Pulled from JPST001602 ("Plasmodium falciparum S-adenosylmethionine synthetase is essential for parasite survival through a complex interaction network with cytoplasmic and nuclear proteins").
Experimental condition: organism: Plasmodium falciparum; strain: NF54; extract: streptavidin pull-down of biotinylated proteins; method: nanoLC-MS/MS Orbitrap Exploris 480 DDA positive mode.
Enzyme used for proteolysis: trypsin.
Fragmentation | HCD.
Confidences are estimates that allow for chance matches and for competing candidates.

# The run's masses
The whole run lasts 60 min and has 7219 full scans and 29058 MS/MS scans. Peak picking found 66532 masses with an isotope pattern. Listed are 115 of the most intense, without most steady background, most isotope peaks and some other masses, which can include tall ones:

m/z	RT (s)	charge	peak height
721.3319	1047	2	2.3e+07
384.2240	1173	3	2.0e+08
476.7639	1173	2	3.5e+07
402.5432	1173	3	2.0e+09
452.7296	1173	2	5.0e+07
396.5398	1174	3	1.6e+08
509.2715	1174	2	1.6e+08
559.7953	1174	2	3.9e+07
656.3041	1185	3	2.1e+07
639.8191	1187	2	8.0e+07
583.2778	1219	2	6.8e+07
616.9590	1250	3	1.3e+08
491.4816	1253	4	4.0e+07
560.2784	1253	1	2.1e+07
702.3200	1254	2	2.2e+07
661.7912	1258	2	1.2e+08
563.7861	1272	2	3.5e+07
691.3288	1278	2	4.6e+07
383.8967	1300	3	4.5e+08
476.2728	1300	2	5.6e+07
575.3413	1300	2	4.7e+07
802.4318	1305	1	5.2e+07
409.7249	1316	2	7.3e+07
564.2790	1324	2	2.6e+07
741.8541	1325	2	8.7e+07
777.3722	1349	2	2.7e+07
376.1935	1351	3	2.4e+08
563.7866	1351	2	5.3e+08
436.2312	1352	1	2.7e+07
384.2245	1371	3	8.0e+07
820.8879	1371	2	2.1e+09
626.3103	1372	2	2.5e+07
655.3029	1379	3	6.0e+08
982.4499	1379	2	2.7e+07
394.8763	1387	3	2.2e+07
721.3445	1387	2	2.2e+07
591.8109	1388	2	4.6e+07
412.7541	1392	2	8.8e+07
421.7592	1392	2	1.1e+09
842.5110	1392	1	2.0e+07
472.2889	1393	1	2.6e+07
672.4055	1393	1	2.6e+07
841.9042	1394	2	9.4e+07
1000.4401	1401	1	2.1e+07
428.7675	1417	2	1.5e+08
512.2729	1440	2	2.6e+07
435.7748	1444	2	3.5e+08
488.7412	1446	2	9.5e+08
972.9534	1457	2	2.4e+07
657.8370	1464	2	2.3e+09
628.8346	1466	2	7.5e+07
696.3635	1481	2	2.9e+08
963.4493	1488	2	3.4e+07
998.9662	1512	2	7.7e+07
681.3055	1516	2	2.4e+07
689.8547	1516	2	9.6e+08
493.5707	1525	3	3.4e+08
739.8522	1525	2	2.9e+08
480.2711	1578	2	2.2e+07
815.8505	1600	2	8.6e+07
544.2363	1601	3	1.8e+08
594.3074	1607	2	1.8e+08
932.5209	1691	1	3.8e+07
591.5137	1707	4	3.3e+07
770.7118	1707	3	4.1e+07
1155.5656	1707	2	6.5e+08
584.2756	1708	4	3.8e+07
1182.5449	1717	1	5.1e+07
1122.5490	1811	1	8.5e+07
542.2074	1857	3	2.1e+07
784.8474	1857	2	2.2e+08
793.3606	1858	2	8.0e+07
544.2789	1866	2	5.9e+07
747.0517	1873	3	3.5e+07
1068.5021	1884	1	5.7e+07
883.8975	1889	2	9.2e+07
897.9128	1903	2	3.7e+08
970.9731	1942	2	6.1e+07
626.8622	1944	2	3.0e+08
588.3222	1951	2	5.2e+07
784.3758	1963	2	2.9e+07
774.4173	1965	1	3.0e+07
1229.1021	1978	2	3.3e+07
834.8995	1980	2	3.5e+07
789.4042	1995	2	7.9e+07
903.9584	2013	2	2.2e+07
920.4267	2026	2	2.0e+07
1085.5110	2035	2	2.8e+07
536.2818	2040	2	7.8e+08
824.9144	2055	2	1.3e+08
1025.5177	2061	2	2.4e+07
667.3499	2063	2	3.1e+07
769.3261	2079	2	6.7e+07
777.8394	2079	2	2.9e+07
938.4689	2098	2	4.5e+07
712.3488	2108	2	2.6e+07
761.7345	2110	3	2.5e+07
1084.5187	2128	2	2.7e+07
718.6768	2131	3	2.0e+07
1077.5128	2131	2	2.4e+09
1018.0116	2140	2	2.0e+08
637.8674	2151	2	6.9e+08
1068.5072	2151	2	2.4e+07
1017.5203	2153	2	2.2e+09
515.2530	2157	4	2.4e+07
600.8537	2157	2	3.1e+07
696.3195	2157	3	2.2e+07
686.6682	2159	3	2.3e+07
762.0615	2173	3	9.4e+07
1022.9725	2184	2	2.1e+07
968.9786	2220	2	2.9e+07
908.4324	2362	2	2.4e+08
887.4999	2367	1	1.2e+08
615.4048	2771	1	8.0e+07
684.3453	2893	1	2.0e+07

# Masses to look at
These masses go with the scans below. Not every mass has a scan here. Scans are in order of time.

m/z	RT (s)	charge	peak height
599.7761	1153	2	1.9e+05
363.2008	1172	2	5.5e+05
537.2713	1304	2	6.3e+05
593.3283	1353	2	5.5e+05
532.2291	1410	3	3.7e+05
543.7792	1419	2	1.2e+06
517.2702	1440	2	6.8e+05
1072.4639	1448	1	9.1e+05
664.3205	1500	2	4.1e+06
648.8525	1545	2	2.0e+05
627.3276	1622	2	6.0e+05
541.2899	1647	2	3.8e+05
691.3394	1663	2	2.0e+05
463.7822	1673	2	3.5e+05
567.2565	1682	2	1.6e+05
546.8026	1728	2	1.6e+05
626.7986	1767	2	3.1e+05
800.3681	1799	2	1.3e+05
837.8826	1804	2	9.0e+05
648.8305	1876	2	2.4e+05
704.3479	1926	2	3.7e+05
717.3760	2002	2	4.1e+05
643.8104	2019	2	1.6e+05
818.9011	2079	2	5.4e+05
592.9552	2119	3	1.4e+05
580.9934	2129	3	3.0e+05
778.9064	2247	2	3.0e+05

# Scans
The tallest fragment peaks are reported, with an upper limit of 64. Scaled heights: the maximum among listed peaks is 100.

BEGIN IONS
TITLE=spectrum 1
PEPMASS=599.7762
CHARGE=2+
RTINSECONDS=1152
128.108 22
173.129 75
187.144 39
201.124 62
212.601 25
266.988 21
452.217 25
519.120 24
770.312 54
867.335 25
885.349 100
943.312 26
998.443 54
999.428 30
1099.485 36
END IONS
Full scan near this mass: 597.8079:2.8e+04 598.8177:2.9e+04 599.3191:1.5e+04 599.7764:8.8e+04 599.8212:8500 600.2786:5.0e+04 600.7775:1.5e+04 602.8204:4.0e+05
Candidate: VTIDGTC[Carbamidomethyl]SSMK
Confidence: 99%
Annotation:
* 173.13 = a2
* 201.12 = b2
* 452.22 = y4
* 770.31 = y7
* 867.34 = y8-18
* 885.35 = y8
* 998.44 = y9
* 1099.49 = y10

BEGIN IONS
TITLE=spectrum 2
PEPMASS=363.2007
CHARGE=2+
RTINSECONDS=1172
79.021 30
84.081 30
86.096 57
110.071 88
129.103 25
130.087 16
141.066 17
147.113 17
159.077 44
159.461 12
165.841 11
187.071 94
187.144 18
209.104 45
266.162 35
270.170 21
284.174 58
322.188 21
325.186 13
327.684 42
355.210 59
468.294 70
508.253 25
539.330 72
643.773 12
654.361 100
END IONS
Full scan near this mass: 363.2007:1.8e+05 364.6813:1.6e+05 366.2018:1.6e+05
Candidate: DAALAHK
Confidence: 98%
Annotation:
* 84.08 = immonium K-17
* 86.10 = immonium L/I
* 110.07 = immonium H
* 129.10 = y1-18
* 130.09 = y1-17
* 147.11 = y1
* 159.08 = a2
* 187.07 = b2
* 209.10 = int(AH)
* 266.16 = y2-18
* 270.17 = y5(2+)
* 284.17 = y2
* 322.19 = int(LAH)
* 355.21 = y3
* 468.29 = y4
* 539.33 = y5

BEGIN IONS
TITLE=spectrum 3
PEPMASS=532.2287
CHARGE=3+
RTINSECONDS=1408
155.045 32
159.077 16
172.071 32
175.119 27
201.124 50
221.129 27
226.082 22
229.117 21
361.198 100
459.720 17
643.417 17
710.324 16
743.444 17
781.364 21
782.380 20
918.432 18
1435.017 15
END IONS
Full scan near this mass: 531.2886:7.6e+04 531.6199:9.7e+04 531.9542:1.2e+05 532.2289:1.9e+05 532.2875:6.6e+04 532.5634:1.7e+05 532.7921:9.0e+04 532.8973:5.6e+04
Candidate: GNENFDHAAYDWR
Confidence: 99%
Annotation:
* 155.05 = b2-17
* 172.07 = b2
* 175.12 = y1
* 361.20 = y2
* 459.72 = y7(2+)
* 710.32 = y5
* 781.36 = y6
* 918.43 = y7

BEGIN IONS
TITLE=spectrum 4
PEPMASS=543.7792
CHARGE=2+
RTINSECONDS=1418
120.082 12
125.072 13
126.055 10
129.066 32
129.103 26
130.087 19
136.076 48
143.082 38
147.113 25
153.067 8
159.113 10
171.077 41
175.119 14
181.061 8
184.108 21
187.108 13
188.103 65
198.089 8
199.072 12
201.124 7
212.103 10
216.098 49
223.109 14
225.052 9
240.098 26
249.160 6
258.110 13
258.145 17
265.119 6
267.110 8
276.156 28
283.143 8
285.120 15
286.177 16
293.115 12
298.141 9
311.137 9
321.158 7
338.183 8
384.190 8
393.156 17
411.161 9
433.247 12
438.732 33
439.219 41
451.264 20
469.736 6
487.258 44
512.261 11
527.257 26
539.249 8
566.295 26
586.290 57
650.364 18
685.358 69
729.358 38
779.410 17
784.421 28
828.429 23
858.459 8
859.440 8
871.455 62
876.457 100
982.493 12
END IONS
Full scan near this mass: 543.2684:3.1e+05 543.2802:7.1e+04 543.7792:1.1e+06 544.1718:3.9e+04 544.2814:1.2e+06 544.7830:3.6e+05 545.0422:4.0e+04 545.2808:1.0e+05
Candidate: NTSVVFYEK
Confidence: 99%
Annotation:
* 120.08 = immonium F
* 129.10 = y1-18
* 130.09 = y1-17
* 136.08 = immonium Y
* 147.11 = y1
* 159.11 = int(SV-28)
* 187.11 = int(SV)
* 188.10 = a2
* 198.09 = b2-18
* 199.07 = b2-17
* 216.10 = b2
* 258.15 = y2-18
* 265.12 = int(YE-28)
* 276.16 = y2
* 283.14 = int(FY-28)
* 285.12 = b3-18
* 286.18 = int(SVV)
* 293.12 = int(YE)
* 311.14 = int(FY)
* 384.19 = b4-18
* 433.25 = int(SVVF)
* 439.22 = y3
* 539.25 = int(VFYE)
* 586.29 = y4
* 685.36 = y5
* 784.42 = y6
* 871.46 = y7

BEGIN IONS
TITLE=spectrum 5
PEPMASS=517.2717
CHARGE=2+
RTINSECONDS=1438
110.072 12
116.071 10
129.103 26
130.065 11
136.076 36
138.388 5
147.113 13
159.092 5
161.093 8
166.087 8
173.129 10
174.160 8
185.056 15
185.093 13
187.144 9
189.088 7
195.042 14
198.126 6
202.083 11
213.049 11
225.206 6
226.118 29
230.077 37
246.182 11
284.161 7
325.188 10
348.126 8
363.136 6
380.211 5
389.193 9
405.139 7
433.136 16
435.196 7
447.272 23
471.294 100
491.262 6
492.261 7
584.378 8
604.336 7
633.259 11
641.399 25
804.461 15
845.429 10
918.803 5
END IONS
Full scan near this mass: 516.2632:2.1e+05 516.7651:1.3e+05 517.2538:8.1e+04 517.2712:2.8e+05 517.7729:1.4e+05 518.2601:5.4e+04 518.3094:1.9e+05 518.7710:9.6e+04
Candidate: DNYGIPQVK
Confidence: 99%
Annotation:
* 129.10 = y1-18
* 136.08 = immonium Y
* 147.11 = y1
* 202.08 = a2
* 213.05 = b2-17
* 226.12 = int(PQ)
* 230.08 = b2
* 246.18 = y2
* 325.19 = int(PQV)
* 433.14 = b4-17
* 471.29 = y4
* 584.38 = y5
* 641.40 = y6
* 804.46 = y7

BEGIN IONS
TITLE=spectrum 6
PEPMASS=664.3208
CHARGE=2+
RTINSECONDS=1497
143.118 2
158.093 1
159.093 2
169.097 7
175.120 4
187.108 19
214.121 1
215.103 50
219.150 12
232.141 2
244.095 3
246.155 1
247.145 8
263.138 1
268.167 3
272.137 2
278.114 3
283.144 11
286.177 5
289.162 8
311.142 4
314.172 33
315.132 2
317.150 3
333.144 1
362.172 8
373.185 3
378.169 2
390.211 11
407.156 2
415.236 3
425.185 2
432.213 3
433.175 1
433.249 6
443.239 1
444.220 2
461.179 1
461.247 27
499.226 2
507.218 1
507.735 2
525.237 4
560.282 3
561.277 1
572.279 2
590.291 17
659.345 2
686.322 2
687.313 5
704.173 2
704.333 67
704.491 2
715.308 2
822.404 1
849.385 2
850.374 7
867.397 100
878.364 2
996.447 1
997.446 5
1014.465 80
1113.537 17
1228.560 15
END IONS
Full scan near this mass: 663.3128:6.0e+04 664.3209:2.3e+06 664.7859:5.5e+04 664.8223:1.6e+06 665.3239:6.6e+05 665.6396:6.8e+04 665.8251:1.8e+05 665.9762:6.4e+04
Candidate: VDVFYNEATGGR
Confidence: 99%
Annotation:
* 158.09 = y1-17
* 175.12 = y1
* 187.11 = a2
* 215.10 = b2
* 219.15 = int(VF-28)
* 232.14 = y2
* 244.10 = int(NE)
* 247.15 = int(VF)
* 272.14 = y3-17
* 278.11 = int(YN)
* 283.14 = int(FY-28)
* 286.18 = a3
* 289.16 = y3
* 311.14 = int(FY)
* 314.17 = b3
* 315.13 = int(NEA)
* 362.17 = int(DVF)
* 373.19 = y4-17
* 390.21 = y4
* 407.16 = int(YNE)
* 425.19 = int(FYN)
* 443.24 = y5-18
* 444.22 = y5-17
* 499.23 = y9-17(2+)
* 507.74 = y9(2+)
* 525.24 = int(DVFY)
* 572.28 = y6-18
* 590.29 = y6
* 686.32 = y7-18
* 687.31 = y7-17
* 704.33 = y7
* 849.39 = b7-18
* 867.40 = b7
* 996.45 = y9-18
* 997.45 = y9-17
* 1014.47 = y9
* 1113.54 = y10
* 1228.56 = y11

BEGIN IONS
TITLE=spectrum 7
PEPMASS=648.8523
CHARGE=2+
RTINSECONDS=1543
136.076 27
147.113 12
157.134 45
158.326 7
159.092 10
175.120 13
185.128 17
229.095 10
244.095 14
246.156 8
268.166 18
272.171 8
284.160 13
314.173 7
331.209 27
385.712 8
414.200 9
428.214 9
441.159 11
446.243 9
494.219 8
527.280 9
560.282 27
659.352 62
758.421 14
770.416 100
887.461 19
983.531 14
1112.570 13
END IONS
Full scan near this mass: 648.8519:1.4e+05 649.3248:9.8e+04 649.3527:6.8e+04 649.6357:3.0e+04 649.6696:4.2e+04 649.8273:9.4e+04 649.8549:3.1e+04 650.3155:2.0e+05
Candidate: AIENVPNLN[Deamidated]GVR
Confidence: 95%
Annotation:
* 157.13 = a2
* 175.12 = y1
* 185.13 = b2
* 244.10 = int(EN)
* 314.17 = b3
* 331.21 = y3
* 385.71 = y7(2+)
* 428.21 = b4
* 527.28 = b5
* 770.42 = y7
* 983.53 = y9
* 1112.57 = y10

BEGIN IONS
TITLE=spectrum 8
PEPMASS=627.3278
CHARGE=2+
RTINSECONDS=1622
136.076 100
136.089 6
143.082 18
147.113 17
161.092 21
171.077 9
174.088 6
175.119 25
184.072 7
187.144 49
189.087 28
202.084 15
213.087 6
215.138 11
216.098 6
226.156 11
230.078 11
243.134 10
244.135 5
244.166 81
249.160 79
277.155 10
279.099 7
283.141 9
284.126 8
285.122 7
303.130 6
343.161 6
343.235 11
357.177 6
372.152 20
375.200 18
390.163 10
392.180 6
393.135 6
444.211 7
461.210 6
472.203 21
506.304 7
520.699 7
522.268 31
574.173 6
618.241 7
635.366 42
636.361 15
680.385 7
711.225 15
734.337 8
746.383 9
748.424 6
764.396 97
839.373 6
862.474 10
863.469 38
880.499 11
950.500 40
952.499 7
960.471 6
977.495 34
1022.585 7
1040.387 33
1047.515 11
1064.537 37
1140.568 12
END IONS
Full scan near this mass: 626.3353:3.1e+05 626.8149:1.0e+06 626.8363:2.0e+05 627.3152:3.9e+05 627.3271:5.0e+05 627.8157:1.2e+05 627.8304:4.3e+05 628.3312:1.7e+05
Candidate: LYDNIEYVPK
Confidence: 99%
Annotation:
* 136.08 = immonium Y
* 147.11 = y1
* 226.16 = y2-18
* 244.17 = y2
* 249.16 = a2
* 277.16 = b2
* 343.16 = int(DNI)
* 343.24 = y3
* 357.18 = int(NIE)
* 392.18 = b3
* 472.20 = int(DNIE)
* 506.30 = y4
* 748.42 = y6
* 862.47 = y7
* 960.47 = y8-17
* 977.50 = y8
* 1140.57 = y9
Likely interfering peptide: STNSVELFAER (2+, m/z 626.81): y1 175.12, b2 189.09, b3 303.13, y3 375.20, b4 390.16, y4 522.27, y6 764.40, y7 863.47, y8 950.50, y9 1064.54

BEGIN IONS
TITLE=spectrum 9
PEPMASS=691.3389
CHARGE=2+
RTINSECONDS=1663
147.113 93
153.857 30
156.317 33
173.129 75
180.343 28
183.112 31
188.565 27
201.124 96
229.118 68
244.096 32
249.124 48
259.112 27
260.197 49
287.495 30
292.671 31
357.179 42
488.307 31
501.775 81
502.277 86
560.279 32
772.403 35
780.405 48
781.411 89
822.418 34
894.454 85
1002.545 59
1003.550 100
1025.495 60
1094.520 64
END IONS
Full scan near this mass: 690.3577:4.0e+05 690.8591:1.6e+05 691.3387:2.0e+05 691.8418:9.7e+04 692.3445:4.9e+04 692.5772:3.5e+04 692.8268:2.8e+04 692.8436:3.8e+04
Candidate: LDQMNYEEVIK
Confidence: 99%
Annotation:
* 147.11 = y1
* 201.12 = a2
* 229.12 = b2
* 260.20 = y2
* 357.18 = b3
* 488.31 = y4
* 780.41 = y6
* 894.45 = y7
* 1025.50 = y8

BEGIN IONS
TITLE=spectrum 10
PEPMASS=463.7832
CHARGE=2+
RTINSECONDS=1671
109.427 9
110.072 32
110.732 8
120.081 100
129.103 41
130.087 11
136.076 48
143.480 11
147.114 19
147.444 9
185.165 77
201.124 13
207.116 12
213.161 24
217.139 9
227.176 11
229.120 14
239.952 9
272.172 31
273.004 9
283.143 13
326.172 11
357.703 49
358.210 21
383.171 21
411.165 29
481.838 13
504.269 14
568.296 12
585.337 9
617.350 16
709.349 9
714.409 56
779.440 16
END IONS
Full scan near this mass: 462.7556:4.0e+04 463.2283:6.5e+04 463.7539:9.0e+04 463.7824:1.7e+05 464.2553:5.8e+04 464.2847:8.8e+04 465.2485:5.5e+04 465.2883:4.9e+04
Candidate: no confident match

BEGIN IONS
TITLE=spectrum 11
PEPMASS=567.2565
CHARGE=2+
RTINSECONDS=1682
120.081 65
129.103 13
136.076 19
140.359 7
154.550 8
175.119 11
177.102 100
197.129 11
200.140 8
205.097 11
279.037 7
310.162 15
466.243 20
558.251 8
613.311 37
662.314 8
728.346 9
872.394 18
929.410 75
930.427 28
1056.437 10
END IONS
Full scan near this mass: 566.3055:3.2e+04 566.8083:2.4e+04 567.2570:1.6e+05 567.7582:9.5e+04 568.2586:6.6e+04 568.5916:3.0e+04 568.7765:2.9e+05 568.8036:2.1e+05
Candidate: GFGGSDFGSFR
Confidence: 99%
Annotation:
* 120.08 = immonium F
* 175.12 = y1
* 177.10 = a2
* 205.10 = b2
* 466.24 = y4
* 558.25 = p-18(2+)
* 613.31 = y5
* 728.35 = y6
* 872.39 = y8
* 929.41 = y9

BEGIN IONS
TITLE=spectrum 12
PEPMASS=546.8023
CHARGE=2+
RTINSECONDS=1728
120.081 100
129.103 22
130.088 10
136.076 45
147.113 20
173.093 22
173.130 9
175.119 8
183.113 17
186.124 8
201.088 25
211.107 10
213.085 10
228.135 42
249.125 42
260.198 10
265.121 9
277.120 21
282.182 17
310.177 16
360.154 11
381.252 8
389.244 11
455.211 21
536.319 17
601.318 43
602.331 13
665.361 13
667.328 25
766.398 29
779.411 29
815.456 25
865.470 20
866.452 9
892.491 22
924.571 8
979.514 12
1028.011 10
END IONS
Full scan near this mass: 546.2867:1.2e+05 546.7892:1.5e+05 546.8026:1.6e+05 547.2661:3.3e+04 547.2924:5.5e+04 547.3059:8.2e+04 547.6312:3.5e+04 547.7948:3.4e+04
Candidate: LNVVEDIYK
Confidence: 99%
Annotation:
* 129.10 = y1-18
* 130.09 = y1-17
* 136.08 = immonium Y
* 147.11 = y1
* 211.11 = b2-17
* 228.14 = b2
* 310.18 = y2
* 667.33 = y5
* 766.40 = y6
* 865.47 = y7
* 979.51 = y8
Likely interfering peptide: AELNEFLTR (2+, m/z 546.79): y1 175.12, b2 201.09, y4 536.32, y5 665.36, y6 779.41, y7 892.49

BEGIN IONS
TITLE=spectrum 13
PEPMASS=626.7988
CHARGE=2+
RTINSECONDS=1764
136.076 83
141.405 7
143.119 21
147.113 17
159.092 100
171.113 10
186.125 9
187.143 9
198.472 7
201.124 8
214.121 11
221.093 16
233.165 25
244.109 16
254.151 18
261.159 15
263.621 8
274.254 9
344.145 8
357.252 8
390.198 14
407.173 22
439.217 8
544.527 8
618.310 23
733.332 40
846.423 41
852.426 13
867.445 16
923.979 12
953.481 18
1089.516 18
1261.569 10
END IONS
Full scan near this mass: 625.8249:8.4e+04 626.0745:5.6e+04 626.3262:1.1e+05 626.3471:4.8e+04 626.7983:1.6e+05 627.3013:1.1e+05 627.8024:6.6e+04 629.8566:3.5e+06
Candidate: YGWLDVENEK
Confidence: 99%
Annotation:
* 136.08 = immonium Y
* 147.11 = y1
* 159.09 = immonium W
* 221.09 = b2
* 244.11 = int(GW)
* 344.15 = int(DVE)
* 390.20 = y3
* 407.17 = b3
* 618.31 = y5
* 733.33 = y6
* 846.42 = y7
* 1089.52 = y9

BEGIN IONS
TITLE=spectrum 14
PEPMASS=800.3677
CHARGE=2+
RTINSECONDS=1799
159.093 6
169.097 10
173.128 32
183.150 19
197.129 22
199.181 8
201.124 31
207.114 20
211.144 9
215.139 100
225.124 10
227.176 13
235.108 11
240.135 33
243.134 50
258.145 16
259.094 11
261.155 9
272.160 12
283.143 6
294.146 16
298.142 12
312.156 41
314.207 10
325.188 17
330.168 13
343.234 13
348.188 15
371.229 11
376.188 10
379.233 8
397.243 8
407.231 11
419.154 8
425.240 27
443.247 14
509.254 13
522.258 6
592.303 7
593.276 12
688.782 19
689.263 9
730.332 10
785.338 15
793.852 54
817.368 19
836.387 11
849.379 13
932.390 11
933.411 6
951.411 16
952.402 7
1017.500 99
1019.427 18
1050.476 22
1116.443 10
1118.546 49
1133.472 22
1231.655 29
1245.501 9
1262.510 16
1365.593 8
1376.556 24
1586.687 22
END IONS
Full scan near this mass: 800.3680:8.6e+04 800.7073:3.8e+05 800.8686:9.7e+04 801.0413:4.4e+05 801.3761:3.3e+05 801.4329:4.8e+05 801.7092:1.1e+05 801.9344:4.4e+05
Candidate: YADSIVDTMDLNDK
Confidence: 80%
Alternative assignments: none of these (20%)
Annotation:
* 207.11 = a2
* 235.11 = b2
* 376.19 = y3
* 419.15 = b4-18
* 836.39 = y7
* 933.41 = y8-18
* 951.41 = y8
* 1050.48 = y9
* 1365.59 = y12

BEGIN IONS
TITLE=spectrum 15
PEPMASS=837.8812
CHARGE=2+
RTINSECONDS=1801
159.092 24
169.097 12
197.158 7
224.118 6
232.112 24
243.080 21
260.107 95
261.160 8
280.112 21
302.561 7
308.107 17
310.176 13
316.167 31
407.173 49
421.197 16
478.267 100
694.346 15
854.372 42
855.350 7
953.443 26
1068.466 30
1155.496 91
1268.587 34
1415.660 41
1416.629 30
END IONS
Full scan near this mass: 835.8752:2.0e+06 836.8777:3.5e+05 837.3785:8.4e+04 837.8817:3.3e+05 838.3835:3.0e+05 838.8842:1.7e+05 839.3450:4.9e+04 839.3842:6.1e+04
Candidate: VC[Carbamidomethyl]FLSDVC[Carbamidomethyl]SEPAYK
Confidence: 99%
Annotation:
* 169.10 = int(PA)
* 232.11 = a2
* 260.11 = b2
* 261.16 = int(FL)
* 280.11 = int(C[Carbamidomethyl]F-28)
* 308.11 = int(C[Carbamidomethyl]F)
* 310.18 = y2
* 407.17 = b3
* 478.27 = y4
* 694.35 = y6
* 854.37 = y7
* 953.44 = y8
* 1068.47 = b9
* 1155.50 = y10
* 1268.59 = y11
* 1415.66 = y12

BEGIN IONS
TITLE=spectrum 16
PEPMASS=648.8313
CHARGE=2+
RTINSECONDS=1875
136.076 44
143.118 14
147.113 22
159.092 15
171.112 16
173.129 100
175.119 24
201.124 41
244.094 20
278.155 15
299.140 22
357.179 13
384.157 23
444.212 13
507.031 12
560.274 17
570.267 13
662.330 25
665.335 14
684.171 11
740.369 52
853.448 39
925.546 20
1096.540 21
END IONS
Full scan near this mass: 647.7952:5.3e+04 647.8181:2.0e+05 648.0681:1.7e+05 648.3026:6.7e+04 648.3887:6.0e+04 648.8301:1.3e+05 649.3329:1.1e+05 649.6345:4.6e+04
Candidate: SLDQIGLYEMK
Confidence: 99%
Annotation:
* 136.08 = immonium Y
* 143.12 = int(IG-28)
* 147.11 = y1
* 171.11 = int(IG)
* 173.13 = a2
* 201.12 = b2
* 244.09 = int(DQ)
* 278.16 = y2
* 357.18 = int(LDQ)
* 444.21 = b4
* 570.27 = y4
* 665.34 = y5-18
* 740.37 = y6
* 853.45 = y7
* 1096.54 = y9

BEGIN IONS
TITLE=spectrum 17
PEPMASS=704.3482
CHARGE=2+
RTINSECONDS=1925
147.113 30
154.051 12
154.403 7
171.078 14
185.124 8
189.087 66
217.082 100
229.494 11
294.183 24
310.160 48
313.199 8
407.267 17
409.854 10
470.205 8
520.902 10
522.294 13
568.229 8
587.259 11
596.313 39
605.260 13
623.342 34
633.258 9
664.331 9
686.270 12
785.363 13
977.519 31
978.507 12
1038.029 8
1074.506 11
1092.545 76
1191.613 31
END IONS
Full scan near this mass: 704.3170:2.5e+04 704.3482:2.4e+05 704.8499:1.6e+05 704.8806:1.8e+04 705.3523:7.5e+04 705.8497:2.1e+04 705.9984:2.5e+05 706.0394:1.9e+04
Candidate: SEVDK[Biotin]TDLFK
Confidence: 90%
Annotation:
* 147.11 = y1
* 189.09 = a2
* 217.08 = b2
* 294.18 = y2
* 407.27 = y3
* 470.21 = int(DK[Biotin])
* 522.29 = y4
* 596.31 = y8(2+)
* 623.34 = y5
* 977.52 = y6
* 1092.55 = y7
* 1191.61 = y8

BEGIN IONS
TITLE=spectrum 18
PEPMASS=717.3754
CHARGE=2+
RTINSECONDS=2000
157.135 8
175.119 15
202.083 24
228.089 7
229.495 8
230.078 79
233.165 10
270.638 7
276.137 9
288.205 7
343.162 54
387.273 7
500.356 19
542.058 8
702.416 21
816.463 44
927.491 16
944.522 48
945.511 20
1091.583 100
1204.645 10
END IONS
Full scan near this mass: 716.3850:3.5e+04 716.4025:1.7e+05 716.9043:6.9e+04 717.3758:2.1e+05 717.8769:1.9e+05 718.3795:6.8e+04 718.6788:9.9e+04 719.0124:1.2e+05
Candidate: NDIFQNSDLVLR
Confidence: 99%
Annotation:
* 175.12 = y1
* 202.08 = a2
* 230.08 = b2
* 276.14 = int(FQ)
* 288.21 = y2
* 343.16 = b3
* 387.27 = y3
* 500.36 = y4
* 702.42 = y6
* 816.46 = y7
* 927.49 = y8-17
* 944.52 = y8
* 1091.58 = y9

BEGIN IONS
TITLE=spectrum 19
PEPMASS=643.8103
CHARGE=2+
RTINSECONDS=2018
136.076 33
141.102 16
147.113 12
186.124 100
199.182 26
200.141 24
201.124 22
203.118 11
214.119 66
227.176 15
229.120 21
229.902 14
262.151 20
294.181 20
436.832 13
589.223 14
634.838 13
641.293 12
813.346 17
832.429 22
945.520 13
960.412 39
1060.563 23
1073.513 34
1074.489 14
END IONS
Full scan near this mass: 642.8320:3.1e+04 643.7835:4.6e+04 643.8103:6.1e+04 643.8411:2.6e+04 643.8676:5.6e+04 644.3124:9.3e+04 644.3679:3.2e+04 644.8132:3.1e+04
Candidate: NVIFGDDTMFK
Confidence: 99%
Annotation:
* 147.11 = y1
* 186.12 = a2
* 214.12 = b2
* 294.18 = y2
* 641.29 = y5
* 813.35 = y7
* 960.41 = y8
* 1073.51 = y9

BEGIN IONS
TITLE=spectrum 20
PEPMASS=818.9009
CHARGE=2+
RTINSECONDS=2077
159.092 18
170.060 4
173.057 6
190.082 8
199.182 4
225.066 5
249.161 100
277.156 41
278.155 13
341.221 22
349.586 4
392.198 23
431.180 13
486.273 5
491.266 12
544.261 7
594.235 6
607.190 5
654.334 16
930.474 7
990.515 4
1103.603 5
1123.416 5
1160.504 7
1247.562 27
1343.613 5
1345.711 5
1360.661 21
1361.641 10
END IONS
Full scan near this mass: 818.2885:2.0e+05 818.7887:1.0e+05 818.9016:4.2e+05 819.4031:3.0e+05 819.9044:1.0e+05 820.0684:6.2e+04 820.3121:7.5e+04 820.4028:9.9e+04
Candidate: YIISDDLYYVNMK
Confidence: 99%
Annotation:
* 249.16 = a2
* 277.16 = b2
* 278.16 = y2
* 392.20 = y3
* 431.18 = int(ISDD)
* 491.27 = y4
* 654.33 = y5
* 930.47 = y7
* 1247.56 = y10
* 1343.61 = y11-17
* 1360.66 = y11

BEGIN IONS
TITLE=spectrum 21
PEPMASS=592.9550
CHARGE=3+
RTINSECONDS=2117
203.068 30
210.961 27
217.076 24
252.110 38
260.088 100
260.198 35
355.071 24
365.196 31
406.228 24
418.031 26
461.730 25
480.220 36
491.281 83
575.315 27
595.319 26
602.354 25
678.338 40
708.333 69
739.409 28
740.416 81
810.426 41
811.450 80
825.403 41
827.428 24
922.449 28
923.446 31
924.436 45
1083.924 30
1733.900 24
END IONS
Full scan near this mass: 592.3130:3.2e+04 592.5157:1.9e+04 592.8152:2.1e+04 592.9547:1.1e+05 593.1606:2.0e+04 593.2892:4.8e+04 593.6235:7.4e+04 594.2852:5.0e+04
Candidate: NHIDLDFPFDTDTVK
Confidence: 99%
Annotation:
* 252.11 = b2
* 365.20 = b3
* 461.73 = y8(2+)
* 480.22 = b4
* 678.34 = y6
* 708.33 = b6
* 825.40 = y7
* 922.45 = y8
* 923.45 = y8 isotope

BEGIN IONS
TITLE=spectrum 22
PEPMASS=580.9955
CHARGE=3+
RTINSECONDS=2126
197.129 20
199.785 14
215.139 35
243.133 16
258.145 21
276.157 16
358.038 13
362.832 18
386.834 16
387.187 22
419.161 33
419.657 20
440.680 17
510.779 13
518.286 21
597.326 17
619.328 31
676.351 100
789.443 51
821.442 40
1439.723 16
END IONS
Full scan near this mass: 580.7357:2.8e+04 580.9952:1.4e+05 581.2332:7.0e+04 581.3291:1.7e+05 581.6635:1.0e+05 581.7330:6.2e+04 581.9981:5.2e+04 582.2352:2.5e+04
Candidate: EIEKPLELLGTIEEK
Confidence: 99%
Annotation:
* 215.14 = a2
* 243.13 = b2
* 258.15 = y2-18
* 276.16 = y2
* 387.19 = y3-18
* 518.29 = y4
* 597.33 = b5
* 619.33 = y5
* 676.35 = y6
* 789.44 = y7
* 821.44 = b7-18

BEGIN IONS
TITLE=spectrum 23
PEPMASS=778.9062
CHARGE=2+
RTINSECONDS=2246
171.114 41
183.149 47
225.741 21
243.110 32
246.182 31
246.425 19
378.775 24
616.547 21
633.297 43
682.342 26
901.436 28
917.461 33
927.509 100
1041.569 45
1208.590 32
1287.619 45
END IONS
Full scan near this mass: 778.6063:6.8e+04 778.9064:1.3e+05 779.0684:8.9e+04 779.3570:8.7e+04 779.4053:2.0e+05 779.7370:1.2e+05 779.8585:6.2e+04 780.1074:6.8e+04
Candidate: GLVDMNPDQILDVK
Confidence: 90%
Annotation:
* 171.11 = b2
* 246.18 = y2
* 682.34 = int(PDQILD)
* 927.51 = y8
* 1041.57 = y9
* 1287.62 = y11

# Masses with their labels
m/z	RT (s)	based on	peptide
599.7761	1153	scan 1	VTIDGTC[Carbamidomethyl]SSMK
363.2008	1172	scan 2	DAALAHK
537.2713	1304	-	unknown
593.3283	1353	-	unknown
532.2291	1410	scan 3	GNENFDHAAYDWR
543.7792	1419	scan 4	NTSVVFYEK
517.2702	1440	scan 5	DNYGIPQVK
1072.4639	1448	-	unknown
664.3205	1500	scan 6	VDVFYNEATGGR
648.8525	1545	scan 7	AIENVPNLN[Deamidated]GVR
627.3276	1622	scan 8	LYDNIEYVPK
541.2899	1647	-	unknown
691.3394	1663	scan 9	LDQMNYEEVIK
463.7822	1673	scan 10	unknown
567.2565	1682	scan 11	GFGGSDFGSFR
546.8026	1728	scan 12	LNVVEDIYK
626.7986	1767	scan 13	YGWLDVENEK
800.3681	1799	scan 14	YADSIVDTMDLNDK (uncertain)
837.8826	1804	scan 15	VC[Carbamidomethyl]FLSDVC[Carbamidomethyl]SEPAYK
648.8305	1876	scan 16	SLDQIGLYEMK
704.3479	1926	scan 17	SEVDK[Biotin]TDLFK
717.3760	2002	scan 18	NDIFQNSDLVLR
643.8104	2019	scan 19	NVIFGDDTMFK
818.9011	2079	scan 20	YIISDDLYYVNMK
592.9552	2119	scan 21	NHIDLDFPFDTDTVK
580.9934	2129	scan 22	EIEKPLELLGTIEEK
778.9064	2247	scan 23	GLVDMNPDQILDVK